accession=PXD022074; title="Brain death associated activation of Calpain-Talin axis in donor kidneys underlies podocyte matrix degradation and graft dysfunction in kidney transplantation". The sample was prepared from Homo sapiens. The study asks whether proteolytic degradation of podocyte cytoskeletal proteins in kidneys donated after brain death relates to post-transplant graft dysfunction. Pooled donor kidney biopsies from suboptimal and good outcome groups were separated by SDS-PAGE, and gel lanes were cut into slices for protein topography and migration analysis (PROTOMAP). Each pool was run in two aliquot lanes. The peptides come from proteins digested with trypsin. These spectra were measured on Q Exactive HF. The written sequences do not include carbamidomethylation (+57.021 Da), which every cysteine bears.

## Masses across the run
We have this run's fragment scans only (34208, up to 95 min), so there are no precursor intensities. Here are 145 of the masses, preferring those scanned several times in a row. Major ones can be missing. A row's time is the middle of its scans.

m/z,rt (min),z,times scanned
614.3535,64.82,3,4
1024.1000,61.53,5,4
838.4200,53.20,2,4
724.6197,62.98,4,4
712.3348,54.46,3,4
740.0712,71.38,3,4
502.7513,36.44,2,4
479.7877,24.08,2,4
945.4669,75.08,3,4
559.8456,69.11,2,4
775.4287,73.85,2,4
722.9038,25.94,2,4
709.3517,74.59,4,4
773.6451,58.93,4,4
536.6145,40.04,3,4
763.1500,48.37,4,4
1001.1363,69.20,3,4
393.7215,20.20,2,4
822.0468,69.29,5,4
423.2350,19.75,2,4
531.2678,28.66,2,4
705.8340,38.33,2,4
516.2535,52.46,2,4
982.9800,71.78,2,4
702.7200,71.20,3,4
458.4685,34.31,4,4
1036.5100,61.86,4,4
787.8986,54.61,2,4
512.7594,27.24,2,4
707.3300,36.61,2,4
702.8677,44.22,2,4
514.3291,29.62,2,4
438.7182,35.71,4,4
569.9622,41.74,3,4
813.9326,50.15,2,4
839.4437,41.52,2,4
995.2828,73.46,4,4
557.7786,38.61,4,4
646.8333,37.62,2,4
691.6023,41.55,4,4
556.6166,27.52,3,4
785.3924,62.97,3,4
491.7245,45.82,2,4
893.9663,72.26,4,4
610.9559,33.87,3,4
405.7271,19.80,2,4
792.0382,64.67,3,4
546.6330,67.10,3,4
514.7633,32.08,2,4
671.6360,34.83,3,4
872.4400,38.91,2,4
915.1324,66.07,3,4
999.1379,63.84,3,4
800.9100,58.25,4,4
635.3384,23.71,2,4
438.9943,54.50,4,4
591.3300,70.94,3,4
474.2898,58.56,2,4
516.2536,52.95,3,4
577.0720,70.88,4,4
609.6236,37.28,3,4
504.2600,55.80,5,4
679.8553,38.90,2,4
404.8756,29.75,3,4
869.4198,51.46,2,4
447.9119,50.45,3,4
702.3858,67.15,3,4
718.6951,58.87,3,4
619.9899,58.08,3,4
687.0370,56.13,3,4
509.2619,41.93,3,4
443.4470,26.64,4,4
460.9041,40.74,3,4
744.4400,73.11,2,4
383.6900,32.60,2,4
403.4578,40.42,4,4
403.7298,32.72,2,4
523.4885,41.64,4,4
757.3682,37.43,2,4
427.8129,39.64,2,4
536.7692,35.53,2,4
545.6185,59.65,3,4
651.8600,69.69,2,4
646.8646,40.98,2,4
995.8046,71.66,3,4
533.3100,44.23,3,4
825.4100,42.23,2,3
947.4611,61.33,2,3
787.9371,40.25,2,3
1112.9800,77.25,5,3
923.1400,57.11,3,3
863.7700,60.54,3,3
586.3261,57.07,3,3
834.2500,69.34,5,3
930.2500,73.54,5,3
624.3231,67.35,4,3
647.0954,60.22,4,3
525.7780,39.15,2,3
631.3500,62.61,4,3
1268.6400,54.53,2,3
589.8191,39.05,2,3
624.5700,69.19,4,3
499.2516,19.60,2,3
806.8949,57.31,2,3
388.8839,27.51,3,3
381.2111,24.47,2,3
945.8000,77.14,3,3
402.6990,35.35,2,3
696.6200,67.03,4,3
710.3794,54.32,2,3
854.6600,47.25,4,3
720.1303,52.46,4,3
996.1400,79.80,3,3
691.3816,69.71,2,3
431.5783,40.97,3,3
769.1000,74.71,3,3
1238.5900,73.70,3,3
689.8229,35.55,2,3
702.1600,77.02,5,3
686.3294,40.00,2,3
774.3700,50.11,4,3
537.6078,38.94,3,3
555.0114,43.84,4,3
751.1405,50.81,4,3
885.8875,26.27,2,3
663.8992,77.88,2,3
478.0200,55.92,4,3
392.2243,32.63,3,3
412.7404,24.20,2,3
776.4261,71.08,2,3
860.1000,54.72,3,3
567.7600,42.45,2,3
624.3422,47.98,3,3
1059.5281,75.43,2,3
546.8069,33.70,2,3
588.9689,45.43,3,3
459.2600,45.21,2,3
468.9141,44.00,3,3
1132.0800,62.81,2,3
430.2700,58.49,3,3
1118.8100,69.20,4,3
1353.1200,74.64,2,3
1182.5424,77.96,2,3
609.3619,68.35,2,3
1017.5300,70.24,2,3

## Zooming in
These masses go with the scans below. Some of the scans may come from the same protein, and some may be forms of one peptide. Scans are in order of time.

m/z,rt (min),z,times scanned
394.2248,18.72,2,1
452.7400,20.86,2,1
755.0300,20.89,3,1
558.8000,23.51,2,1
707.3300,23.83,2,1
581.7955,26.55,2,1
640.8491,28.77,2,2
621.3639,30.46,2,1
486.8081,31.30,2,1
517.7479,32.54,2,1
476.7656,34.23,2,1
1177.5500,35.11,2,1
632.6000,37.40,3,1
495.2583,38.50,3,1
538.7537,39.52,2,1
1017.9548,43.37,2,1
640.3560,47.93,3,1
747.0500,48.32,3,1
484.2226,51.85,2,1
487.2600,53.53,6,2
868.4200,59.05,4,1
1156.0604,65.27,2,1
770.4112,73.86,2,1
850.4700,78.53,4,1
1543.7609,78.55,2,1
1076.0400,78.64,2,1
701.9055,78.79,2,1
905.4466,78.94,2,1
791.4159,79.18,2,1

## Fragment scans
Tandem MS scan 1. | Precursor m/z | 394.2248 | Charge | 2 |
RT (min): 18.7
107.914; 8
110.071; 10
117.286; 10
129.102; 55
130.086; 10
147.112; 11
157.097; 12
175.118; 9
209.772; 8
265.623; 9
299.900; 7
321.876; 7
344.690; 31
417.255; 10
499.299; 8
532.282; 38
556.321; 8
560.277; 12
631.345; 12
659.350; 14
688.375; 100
Sequence: VGVDRNK (0.99)
Peak annotations:
129.102 → a2
130.086 → y1-NH3
147.112 → y1
157.097 → b2
344.690 → y6 2+
417.255 → y3
532.282 → y4
631.345 → y5
688.375 → y6

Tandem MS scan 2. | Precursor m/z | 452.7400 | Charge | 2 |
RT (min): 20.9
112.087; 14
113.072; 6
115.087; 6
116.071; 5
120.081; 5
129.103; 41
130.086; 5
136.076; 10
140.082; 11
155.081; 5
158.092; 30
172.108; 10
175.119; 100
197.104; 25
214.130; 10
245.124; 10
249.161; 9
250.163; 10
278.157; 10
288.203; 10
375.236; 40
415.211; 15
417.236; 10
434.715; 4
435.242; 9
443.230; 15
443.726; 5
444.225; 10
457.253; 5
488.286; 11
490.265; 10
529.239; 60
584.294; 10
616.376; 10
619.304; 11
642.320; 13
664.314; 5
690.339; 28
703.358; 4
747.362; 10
Sequence: GRAEDLSR as its M+1 isotope (0.90)
Peak annotations:
112.087 → R-NH3 immonium
158.092 → y1-NH3
175.119 → y1
197.104 → b2-NH3
214.130 → b2
245.124 → y2-NH3
375.236 → y3
415.211 → y7-NH3 2+
443.230 → prec-H2O 2+
443.726 → prec-NH3 2+
444.225 → prec-NH3 2+ isotope
490.265 → y4
529.239 → b5
619.304 → y5
642.320 → b6
690.339 → y6

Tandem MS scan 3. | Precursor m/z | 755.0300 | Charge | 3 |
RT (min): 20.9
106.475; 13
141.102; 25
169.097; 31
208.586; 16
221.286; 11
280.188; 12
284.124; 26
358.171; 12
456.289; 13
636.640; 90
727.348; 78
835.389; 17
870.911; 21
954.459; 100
Sequence: DAPAPAASQPSGCGKHNSPERK as its M+1 isotope (0.55) / none of these (0.45)
Peak annotations:
141.102 → AP-CO internal
169.097 → AP internal
284.124 → b3
358.171 → AASQ internal
727.348 → y13 2+
954.459 → y18 2+

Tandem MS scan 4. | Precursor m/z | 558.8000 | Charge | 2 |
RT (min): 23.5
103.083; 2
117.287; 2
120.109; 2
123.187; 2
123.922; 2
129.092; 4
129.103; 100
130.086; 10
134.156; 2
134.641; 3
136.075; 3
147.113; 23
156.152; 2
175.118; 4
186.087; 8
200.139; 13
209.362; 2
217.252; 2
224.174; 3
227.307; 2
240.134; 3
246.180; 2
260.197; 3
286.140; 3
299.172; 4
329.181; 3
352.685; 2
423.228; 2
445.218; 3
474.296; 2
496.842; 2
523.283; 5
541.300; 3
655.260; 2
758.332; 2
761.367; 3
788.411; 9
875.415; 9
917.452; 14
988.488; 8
Sequence: KAEEAVNEVK (0.90) / AKEAQDDLVK (0.05)
More than one sequence is compatible with the scan.
Peak annotations (best match):
129.103 → y1-H2O
130.086 → y1-NH3
147.113 → y1
200.139 → b2
246.180 → y2
329.181 → b3
788.411 → y7
917.452 → y8
988.488 → y9

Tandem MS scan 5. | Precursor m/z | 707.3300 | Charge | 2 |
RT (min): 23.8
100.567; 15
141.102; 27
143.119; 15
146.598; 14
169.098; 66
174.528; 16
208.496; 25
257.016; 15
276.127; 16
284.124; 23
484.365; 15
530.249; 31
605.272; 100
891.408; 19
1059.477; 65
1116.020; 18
Sequence: DAPAPAASQPSGCGK (0.90)
Peak annotations:
141.102 → AP-CO internal
169.098 → AP internal
284.124 → b3
530.249 → y11 2+
605.272 → y6
891.408 → y9

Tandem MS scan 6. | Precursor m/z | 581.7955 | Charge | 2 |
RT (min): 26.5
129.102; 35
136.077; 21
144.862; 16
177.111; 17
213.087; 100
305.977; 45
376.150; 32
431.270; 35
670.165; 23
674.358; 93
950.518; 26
Sequence: PDYLGADQRK (0.90)
Peak annotations:
129.102 → y1-H2O
136.077 → Y immonium
213.087 → b2
376.150 → b3
431.270 → y3
674.358 → y6

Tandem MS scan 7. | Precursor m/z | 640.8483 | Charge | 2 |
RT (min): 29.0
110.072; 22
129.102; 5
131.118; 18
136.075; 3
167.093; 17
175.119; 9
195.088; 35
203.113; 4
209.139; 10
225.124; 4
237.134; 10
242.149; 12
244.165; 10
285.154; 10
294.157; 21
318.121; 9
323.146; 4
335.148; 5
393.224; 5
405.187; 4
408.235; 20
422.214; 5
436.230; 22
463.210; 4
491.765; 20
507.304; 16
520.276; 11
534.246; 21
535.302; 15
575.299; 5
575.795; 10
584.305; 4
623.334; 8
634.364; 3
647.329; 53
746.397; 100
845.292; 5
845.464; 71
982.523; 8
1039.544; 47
Sequence: LQGHVVLAQCR (0.99)
Peak annotations:
110.072 → H immonium
167.093 → GH-CO internal
175.119 → y1
195.088 → GH internal
209.139 → HV-CO internal
225.124 → b2-NH3
237.134 → HV internal
242.149 → b2
294.157 → GHV internal
318.121 → y2-NH3
323.146 → QGH internal
335.148 → y2
393.224 → GHVV internal
408.235 → a4
422.214 → QGHV internal
436.230 → b4
463.210 → y3
491.765 → y8 2+
507.304 → a5
520.276 → y9 2+
534.246 → y4
535.302 → b5
575.795 → y10-NH3 2+
584.305 → y10 2+
634.364 → b6
647.329 → y5
746.397 → y6
845.464 → y7
982.523 → y8
1039.544 → y9

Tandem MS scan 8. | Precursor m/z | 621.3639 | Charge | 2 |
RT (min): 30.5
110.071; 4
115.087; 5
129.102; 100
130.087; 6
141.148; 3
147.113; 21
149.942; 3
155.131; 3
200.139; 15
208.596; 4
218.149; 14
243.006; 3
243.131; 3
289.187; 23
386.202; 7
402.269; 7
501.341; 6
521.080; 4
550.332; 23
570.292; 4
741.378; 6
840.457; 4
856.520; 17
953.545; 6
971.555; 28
Sequence: AAKDGANIVIAAK (0.99)
Peak annotations:
115.087 → a2
129.102 → y1-H2O
130.087 → y1-NH3
147.113 → y1
200.139 → y2-H2O
218.149 → y2
289.187 → y3
386.202 → b4
402.269 → y4
501.341 → y5
550.332 → y11 2+
741.378 → b8
840.457 → b9
856.520 → y9
953.545 → b10
971.555 → y10

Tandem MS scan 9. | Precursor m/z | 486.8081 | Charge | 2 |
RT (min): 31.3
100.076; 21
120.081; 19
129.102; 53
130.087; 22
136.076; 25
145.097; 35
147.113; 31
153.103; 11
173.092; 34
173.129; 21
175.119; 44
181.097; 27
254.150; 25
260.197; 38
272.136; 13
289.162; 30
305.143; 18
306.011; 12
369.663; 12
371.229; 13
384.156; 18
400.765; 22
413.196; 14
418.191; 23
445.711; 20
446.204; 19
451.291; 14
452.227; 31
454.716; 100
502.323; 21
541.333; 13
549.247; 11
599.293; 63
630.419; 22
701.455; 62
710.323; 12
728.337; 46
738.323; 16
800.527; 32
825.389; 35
Sequence: ATVAKLELK (0.99)
Peak annotations:
129.102 → y1-H2O
130.087 → y1-NH3
145.097 → a2
147.113 → y1
173.092 → b2
254.150 → b3-H2O
260.197 → y2
371.229 → y3-H2O
400.765 → y7 2+
451.291 → y8 2+
502.323 → y4
630.419 → y5
701.455 → y6
800.527 → y7
Further peaks fit a co-eluting peptide: M[+15.9949]PEFYNR [z=2] - y1 175.119, y2 289.162, y3 452.227, y4 599.293, y5 728.337, y6 825.389

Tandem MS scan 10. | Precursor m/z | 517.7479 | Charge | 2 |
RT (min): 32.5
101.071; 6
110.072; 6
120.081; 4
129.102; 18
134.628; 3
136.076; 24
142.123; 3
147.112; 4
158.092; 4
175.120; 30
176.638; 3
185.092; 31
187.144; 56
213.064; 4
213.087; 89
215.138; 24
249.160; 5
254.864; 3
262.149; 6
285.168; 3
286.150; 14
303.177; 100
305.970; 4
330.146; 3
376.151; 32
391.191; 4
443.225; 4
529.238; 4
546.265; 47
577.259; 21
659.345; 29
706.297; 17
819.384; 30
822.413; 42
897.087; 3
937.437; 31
Against scan 6, the neutral mass is about 128.10 Da lighter. Shared peaks include scan 6's b2 and b3. Shifted by that mass: that scan's y3 to 303.177 (y2 here).
Sequence: PDYLGADQR (0.99)
Peak annotations:
101.071 → Q immonium
136.076 → Y immonium
158.092 → y1-NH3
175.120 → y1
185.092 → a2
213.087 → b2
285.168 → y2-H2O
286.150 → y2-NH3
303.177 → y2
376.151 → b3
529.238 → y5-NH3
659.345 → y6
822.413 → y7
937.437 → y8
Further peaks fit a co-eluting peptide: TLLEGEESR [z=2] - b2 215.138, y2 262.149, y3 391.191, y5 577.259, y6 706.297, y7 819.384

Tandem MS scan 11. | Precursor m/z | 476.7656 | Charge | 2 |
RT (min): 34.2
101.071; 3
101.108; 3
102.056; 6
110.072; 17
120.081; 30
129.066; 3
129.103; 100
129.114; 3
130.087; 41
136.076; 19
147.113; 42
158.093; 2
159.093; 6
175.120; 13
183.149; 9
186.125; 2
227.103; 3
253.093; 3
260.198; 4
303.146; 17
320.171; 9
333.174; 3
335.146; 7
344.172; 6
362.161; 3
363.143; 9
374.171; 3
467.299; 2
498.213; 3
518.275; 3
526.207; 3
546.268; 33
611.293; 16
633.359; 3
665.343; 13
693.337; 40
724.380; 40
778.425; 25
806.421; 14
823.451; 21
Sequence: YRPEFLK (0.70) / none of these (0.30)
Peak annotations:
101.108 → K immonium
102.056 → E immonium
120.081 → F immonium
129.103 → y1-H2O
129.114 → R immonium
130.087 → y1-NH3
136.076 → Y immonium
147.113 → y1
227.103 → PE internal
260.198 → y2
303.146 → b2-NH3
320.171 → b2
374.171 → PEF internal
518.275 → a4
546.268 → b4
633.359 → y5
665.343 → a5
693.337 → b5
778.425 → a6
806.421 → b6

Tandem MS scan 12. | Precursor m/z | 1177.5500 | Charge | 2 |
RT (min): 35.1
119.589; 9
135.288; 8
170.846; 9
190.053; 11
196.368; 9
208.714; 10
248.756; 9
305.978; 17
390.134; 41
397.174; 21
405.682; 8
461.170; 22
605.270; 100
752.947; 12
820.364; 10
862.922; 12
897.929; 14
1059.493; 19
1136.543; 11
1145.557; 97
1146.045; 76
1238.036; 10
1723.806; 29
Sequence: [+42.0106]-M[+15.9949]EAAVAPGRDAPAPAASQPSGCGK (0.90)
Peak annotations:
190.053 → b1
390.134 → b3
397.174 → b4-CH4SO
461.170 → b4
605.270 → y6
820.364 → y8
897.929 → y19 2+
1059.493 → y11
1723.806 → y18

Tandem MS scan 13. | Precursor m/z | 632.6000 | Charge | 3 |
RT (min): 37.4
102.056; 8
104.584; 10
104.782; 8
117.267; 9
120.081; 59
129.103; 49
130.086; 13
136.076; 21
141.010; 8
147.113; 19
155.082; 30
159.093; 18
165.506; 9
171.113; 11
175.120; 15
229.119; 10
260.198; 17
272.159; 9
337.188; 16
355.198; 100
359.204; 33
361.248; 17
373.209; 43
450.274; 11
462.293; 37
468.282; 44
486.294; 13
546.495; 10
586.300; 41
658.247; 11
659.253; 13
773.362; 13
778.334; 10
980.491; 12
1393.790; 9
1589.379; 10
Sequence: not identified

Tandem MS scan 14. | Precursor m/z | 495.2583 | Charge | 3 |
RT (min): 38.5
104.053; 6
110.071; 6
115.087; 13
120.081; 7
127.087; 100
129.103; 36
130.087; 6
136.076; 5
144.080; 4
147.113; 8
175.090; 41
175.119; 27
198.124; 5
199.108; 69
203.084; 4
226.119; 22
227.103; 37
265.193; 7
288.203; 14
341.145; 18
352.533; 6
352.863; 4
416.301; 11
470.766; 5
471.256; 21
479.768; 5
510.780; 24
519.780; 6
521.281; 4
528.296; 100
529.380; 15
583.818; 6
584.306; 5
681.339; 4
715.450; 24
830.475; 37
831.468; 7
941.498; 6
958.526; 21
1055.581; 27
Sequence: AMPEPQDGELKIR (0.99)
Peak annotations:
104.053 → M immonium
175.090 → a2
175.119 → y1
198.124 → PQ-CO internal
199.108 → PE-CO internal
203.084 → b2
226.119 → PQ internal
227.103 → PE internal
265.193 → y4 2+
288.203 → y2
341.145 → PQD internal
416.301 → y3
470.766 → y8-H2O 2+
471.256 → y8-NH3 2+
479.768 → y8 2+
519.780 → y9-NH3 2+
528.296 → y9 2+
529.380 → y4
583.818 → y10-H2O 2+
584.306 → y10-NH3 2+
715.450 → y6
830.475 → y7
941.498 → y8-NH3
958.526 → y8
1055.581 → y9

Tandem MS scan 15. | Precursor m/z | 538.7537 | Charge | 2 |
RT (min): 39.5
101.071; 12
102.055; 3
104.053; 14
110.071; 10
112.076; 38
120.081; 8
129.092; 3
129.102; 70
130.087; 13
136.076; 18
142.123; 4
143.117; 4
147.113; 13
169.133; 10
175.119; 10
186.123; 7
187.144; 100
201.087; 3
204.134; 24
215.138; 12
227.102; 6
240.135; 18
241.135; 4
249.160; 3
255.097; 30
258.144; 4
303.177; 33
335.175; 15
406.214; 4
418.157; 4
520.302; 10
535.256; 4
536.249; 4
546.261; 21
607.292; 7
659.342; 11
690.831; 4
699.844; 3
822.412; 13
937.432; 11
Compared with scan 10, the neutral mass is about 42.01 Da heavier. The peaks in common include that scan's y1, y2, y6, y7 and y8. Moved by the same mass: that scan's b2 to 255.097, b3 to 418.157.
Sequence: [+42.0106]-PDYLGADQR (0.99)
Peak annotations:
101.071 → Q immonium
112.076 → a1
136.076 → Y immonium
175.119 → y1
227.102 → a2
255.097 → b2
303.177 → y2
418.157 → b3
546.261 → y5
659.342 → y6
822.412 → y7
937.432 → y8

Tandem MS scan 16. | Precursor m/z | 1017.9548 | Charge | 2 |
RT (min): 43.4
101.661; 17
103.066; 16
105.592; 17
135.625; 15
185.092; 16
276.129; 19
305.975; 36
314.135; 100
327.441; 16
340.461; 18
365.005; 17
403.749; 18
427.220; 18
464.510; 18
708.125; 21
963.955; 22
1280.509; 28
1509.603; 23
Sequence: [+42.0106]-AAELVTQNCEAYEAHMR (0.35) / none of these (0.65)
Peak annotations:
185.092 → b2
314.135 → b3
427.220 → b4
1280.509 → y10
1509.603 → y12

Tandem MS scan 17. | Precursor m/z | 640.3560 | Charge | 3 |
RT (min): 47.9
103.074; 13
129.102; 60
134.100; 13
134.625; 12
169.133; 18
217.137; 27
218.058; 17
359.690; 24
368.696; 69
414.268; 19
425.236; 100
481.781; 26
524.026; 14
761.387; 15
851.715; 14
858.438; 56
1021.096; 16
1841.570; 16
Sequence: HRQQSVLLVPMDTPGIK (0.90)
Peak annotations:
129.102 → y1-H2O
359.690 → b6-H2O 2+
368.696 → b6 2+
414.268 → y4
425.236 → b7 2+
481.781 → b8 2+
761.387 → y7
858.438 → y8

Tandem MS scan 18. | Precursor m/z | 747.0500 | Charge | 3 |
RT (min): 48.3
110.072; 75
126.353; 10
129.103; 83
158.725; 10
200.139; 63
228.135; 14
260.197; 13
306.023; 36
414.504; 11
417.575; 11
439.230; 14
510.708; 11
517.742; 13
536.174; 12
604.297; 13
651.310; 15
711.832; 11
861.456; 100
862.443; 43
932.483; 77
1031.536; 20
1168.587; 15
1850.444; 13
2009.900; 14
Sequence: NLDGQKEWVHVAPLPDTYR as its M+1 isotope (0.90)
Peak annotations:
110.072 → H immonium
200.139 → a2
228.135 → b2
439.230 → y3
604.297 → b10 2+
651.310 → y5
932.483 → y8

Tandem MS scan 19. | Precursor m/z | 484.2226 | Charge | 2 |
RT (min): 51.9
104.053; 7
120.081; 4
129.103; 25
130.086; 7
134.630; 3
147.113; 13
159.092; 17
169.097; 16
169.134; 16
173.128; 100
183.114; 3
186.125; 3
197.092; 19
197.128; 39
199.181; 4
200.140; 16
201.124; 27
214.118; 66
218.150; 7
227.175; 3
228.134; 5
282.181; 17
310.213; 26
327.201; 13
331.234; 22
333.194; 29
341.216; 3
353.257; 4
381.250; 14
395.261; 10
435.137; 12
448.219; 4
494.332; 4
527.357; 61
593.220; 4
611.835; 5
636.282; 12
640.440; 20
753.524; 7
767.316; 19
Sequence: SLMGMDWK (0.99)
Peak annotations:
104.053 → M immonium
129.103 → y1-H2O
130.086 → y1-NH3
147.113 → y1
159.092 → W immonium
173.128 → a2
183.114 → b2-H2O
201.124 → b2
333.194 → y2
435.137 → MGMD internal
448.219 → y3
636.282 → y5
767.316 → y6

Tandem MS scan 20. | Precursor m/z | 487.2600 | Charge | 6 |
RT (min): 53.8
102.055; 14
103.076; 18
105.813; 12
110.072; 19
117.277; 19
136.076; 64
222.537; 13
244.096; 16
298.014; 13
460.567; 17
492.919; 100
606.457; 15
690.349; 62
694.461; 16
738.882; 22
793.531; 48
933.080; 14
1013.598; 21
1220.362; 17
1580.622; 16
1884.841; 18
Sequence: IIRPLTVYGLEDAPGGHGEVRFEHVR as its M+1 isotope (0.60) / none of these (0.40)
Peak annotations:
102.055 → E immonium
110.072 → H immonium
136.076 → Y immonium
460.567 → y12 3+
492.919 → y13 3+
690.349 → y12 2+
694.461 → b6
738.882 → y13 2+
793.531 → b7
1013.598 → b9

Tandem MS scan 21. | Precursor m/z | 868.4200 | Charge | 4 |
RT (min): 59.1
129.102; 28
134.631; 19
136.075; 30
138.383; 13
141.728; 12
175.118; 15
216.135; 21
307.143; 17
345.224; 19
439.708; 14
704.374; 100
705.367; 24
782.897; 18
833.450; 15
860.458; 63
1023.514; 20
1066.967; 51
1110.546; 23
Sequence: VLM[+15.9949]ASVGAACHSDHGDQPSPVLLSYGVPFDVAR as its M+2 isotope (0.55) / none of these (0.45)
Peak annotations:
136.075 → Y immonium
175.118 → y1
345.224 → y3
704.374 → y6
860.458 → y8
1023.514 → y9
1066.967 → b21 2+
1110.546 → y10

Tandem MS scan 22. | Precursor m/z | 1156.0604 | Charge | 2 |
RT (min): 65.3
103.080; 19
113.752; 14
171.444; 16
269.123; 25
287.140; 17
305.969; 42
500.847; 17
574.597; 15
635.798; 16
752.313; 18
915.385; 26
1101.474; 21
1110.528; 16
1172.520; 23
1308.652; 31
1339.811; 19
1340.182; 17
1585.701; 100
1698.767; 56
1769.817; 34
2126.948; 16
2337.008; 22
Sequence: GTQVGVALGDLQASVYSCMAQR (0.90)
Peak annotations:
269.123 → b3-H2O
287.140 → b3
752.313 → y6
915.385 → y7
1101.474 → y9
1172.520 → y10
1585.701 → y14
1698.767 → y15
1769.817 → y16

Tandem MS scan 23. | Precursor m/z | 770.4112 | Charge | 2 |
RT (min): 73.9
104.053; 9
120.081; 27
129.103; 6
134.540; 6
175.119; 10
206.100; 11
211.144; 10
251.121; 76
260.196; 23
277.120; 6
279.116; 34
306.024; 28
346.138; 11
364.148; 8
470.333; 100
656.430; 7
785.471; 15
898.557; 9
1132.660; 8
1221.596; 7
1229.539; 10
Sequence: MFESFIESVPLLK (0.99)
Peak annotations:
104.053 → M immonium
120.081 → F immonium
129.103 → y1-H2O
211.144 → PL internal
251.121 → a2
260.196 → y2
277.120 → FE internal
279.116 → b2
346.138 → FES-H2O internal
364.148 → FES internal
470.333 → y4
656.430 → y6
785.471 → y7
898.557 → y8
1132.660 → y10

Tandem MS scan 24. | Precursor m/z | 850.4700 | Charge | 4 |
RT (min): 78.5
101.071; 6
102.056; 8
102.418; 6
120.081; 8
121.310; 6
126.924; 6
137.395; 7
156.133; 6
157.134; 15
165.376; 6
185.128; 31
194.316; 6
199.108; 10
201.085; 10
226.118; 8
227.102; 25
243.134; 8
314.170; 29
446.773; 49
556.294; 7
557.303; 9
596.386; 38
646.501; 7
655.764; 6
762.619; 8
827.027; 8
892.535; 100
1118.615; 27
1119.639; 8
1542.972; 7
Sequence: LAELELQMALAQILTHFEVQPEPGAAPVRPK as its M+2 isotope (0.55) / none of these (0.45)
Peak annotations:
101.071 → Q immonium
102.056 → E immonium
120.081 → F immonium
157.134 → a2
185.128 → b2
199.108 → PE-CO internal
201.085 → AE internal
226.118 → QP internal
227.102 → PE internal
243.134 → EL internal
314.170 → b3
446.773 → y9 2+
556.294 → b5
596.386 → y5
892.535 → y9
1118.615 → y11

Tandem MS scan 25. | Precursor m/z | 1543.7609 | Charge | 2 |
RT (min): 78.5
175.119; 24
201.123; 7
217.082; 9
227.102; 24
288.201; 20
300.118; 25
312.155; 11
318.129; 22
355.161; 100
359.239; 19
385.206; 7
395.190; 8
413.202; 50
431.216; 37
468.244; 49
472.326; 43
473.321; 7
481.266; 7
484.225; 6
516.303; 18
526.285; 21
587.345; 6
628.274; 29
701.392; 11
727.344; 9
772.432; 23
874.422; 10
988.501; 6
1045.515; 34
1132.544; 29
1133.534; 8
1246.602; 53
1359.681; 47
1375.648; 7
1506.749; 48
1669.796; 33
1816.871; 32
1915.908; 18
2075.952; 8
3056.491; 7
Sequence: LSETLPEQLCVFYFLNSGSEANDLALR (0.99)
Peak annotations:
175.119 → y1
201.123 → b2
217.082 → SE internal
227.102 → PE internal
288.201 → y2
300.118 → SET-H2O internal
312.155 → b3-H2O
318.129 → SET internal
355.161 → PEQ internal
359.239 → y3
413.202 → b4-H2O
431.216 → b4
468.244 → LPEQ internal
472.326 → y4
526.285 → b5-H2O
587.345 → y5
628.274 → PEQLC internal
701.392 → y6
727.344 → PEQLCV internal
772.432 → y7
988.501 → y9
1045.515 → y10
1132.544 → y11
1246.602 → y12
1359.681 → y13
1506.749 → y14
1669.796 → y15
1816.871 → y16
2075.952 → y18

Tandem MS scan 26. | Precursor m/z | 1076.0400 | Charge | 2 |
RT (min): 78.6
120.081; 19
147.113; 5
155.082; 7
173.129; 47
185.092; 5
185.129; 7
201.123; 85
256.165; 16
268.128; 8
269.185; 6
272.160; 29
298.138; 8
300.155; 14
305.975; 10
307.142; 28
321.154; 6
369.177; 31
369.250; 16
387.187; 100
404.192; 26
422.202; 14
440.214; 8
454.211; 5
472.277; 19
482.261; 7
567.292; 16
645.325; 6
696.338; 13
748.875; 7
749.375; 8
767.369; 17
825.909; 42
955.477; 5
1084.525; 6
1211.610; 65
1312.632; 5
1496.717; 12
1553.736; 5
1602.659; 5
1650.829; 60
Sequence: SLADIPGPSTPSFLAELFCK as its M+1 isotope (0.99)
Peak annotations:
120.081 → F immonium
147.113 → y1
155.082 → PG internal
173.129 → a2
185.092 → PS internal
185.129 → LA internal
201.123 → b2
272.160 → b3
300.155 → LAD internal
307.142 → y2
369.177 → b4-H2O
387.187 → b4
440.214 → PGPST internal
454.211 → y3
482.261 → b5-H2O
567.292 → y4
645.325 → PSFLAE internal
696.338 → y5
748.875 → y13 2+
749.375 → y6-H2O
767.369 → y6
825.909 → y15 2+
1211.610 → y10
1496.717 → y13
1650.829 → y15

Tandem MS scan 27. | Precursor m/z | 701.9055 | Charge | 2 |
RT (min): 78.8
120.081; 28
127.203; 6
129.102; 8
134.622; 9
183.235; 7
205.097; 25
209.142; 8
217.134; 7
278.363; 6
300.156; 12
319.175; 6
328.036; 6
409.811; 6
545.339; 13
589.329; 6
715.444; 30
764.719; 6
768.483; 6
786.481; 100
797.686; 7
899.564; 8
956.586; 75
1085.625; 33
Sequence: FGLEGIAAVLLGSR (0.99)
Peak annotations:
120.081 → F immonium
205.097 → b2
300.156 → GLE internal
319.175 → y3
545.339 → y5
715.444 → y7
786.481 → y8
899.564 → y9
956.586 → y10
1085.625 → y11

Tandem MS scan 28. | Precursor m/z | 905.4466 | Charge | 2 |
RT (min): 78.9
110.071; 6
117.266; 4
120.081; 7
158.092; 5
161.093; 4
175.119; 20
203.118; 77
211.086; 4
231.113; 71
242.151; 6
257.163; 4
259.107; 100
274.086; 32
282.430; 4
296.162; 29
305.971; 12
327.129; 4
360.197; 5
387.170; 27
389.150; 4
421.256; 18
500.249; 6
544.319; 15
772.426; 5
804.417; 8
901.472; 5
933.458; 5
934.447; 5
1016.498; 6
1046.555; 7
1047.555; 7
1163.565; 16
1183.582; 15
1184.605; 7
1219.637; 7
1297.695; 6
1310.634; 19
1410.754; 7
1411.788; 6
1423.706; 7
Sequence: [+42.0106]-ACLIFFDEIDAIGGAR (0.85) / none of these (0.15)
Peak annotations:
120.081 → F immonium
158.092 → y1-NH3
175.119 → y1
242.151 → AIG internal
274.086 → b2
360.197 → y4
387.170 → b3
500.249 → b4
544.319 → y6
772.426 → y8
901.472 → y9
1016.498 → y10
1163.565 → y11
1310.634 → y12
1423.706 → y13

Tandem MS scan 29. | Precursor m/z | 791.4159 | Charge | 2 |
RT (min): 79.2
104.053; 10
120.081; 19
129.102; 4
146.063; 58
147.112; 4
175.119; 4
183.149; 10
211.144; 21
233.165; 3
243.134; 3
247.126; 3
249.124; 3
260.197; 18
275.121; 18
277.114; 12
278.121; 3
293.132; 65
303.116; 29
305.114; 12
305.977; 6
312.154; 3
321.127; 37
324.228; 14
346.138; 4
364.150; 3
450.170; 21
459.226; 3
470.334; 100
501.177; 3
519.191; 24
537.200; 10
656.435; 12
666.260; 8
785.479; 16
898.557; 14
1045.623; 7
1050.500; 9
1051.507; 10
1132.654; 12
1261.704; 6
Compared with scan 23, this peptide measures about 42.01 Da heavier. Recurring here: scan 23's y2, y4, y6, y7, y8 and y10. Shifted by that mass: scan 23's b2 to 321.127.
Sequence: [+26.0157]-M[+15.9949]FESFIESVPLLK (0.85) / none of these (0.15)
Peak annotations:
104.053 → M immonium
120.081 → F immonium
129.102 → y1-H2O
146.063 → a1
147.112 → y1
183.149 → PL-CO internal
211.144 → PL internal
243.134 → IE internal
260.197 → y2
293.132 → a2
303.116 → b2-H2O
321.127 → b2
324.228 → PLL internal
346.138 → FES-H2O internal
364.150 → FES internal
450.170 → b3
470.334 → y4
519.191 → b4-H2O
537.200 → b4
656.435 → y6
666.260 → b5-H2O
785.479 → y7
898.557 → y8
1045.623 → y9
1132.654 → y10
1261.704 → y11

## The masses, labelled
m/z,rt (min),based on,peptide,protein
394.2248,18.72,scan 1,VGVDRNK,PSMC2
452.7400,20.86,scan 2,GRAEDLSR as its M+1 isotope,-
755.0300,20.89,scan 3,DAPAPAASQPSGCGKHNSPERK as its M+1 isotope (uncertain),"SCLY, if the peptide is right"
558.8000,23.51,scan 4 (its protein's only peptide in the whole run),KAEEAVNEVK,CBFA2T3 (or a close relative) (rests on one peptide)
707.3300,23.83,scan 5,DAPAPAASQPSGCGK,SCLY
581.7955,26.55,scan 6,PDYLGADQRK,PSMC2
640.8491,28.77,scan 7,LQGHVVLAQCR,SCLY
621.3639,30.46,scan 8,AAKDGANIVIAAK,HSDL2
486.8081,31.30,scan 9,ATVAKLELK,ACAD10
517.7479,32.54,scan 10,PDYLGADQR,PSMC2
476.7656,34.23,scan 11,YRPEFLK (uncertain),"SHPK, if the peptide is right"
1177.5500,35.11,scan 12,[+42.0106]-M[+15.9949]EAAVAPGRDAPAPAASQPSGCGK,SCLY
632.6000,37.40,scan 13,unknown,-
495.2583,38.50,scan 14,AMPEPQDGELKIR,VAT1L
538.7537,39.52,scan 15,[+42.0106]-PDYLGADQR,PSMC2
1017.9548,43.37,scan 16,[+42.0106]-AAELVTQNCEAYEAHMR (only a guess),"SCLY, if the peptide is right"
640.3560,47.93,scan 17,HRQQSVLLVPMDTPGIK,ACAD10
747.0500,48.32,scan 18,NLDGQKEWVHVAPLPDTYR as its M+1 isotope,PHYKPL
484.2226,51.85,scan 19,SLMGMDWK,CPVL
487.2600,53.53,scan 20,IIRPLTVYGLEDAPGGHGEVRFEHVR as its M+1 isotope (uncertain),"ACAD10, if the peptide is right"
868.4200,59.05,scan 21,VLM[+15.9949]ASVGAACHSDHGDQPSPVLLSYGVPFDVAR as its M+2 isotope (uncertain),"SCLY, if the peptide is right"
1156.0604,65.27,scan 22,GTQVGVALGDLQASVYSCMAQR,SHPK
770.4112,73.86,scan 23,MFESFIESVPLLK,PRKAR2A
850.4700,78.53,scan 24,LAELELQMALAQILTHFEVQPEPGAAPVRPK as its M+2 isotope (uncertain),"CYP27B1, if the peptide is right"
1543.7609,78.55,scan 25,LSETLPEQLCVFYFLNSGSEANDLALR,PHYKPL
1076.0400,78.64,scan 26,SLADIPGPSTPSFLAELFCK as its M+1 isotope,CYP27B1
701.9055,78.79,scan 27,FGLEGIAAVLLGSR,CYP27B1
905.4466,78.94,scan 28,[+42.0106]-ACLIFFDEIDAIGGAR,PSMC2
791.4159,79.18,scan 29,[+26.0157]-M[+15.9949]FESFIESVPLLK,PRKAR2A

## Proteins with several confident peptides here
- Scans 1, 6, 10, 15 and 28: 4 peptides of 26S proteasome regulatory subunit 7 (PSMC2, P35998). These scans cover residues 2-11, 140-146 and 269-284 of its 433 residues.
- Scans 5, 7 and 12: 3 peptides of Selenocysteine lyase (SCLY, Q96I15). These scans cover residues 1-24 and 368-378 of its 445 residues. Scans 3, 16 and 21 may belong here too.
- Scans 9 and 17: 2 peptides of Acyl-CoA dehydrogenase family member 10 (ACAD10, Q6JQN1). These scans cover residues 851-867 and 1048-1056 of its 1059 residues. Scan 20 may belong here too.
- Scans 18 and 25: 2 peptides of 5-phosphohydroxy-L-lysine phospho-lyase (PHYKPL, Q8IUZ5). These scans cover residues 96-122 and 157-175 of its 450 residues.
- Scans 26 and 27: 2 peptides of 25-hydroxyvitamin D-1 alpha hydroxylase, mitochondrial (CYP27B1, O15528). These scans cover residues 36-55 and 193-206 of its 508 residues. Scan 24 may belong here too.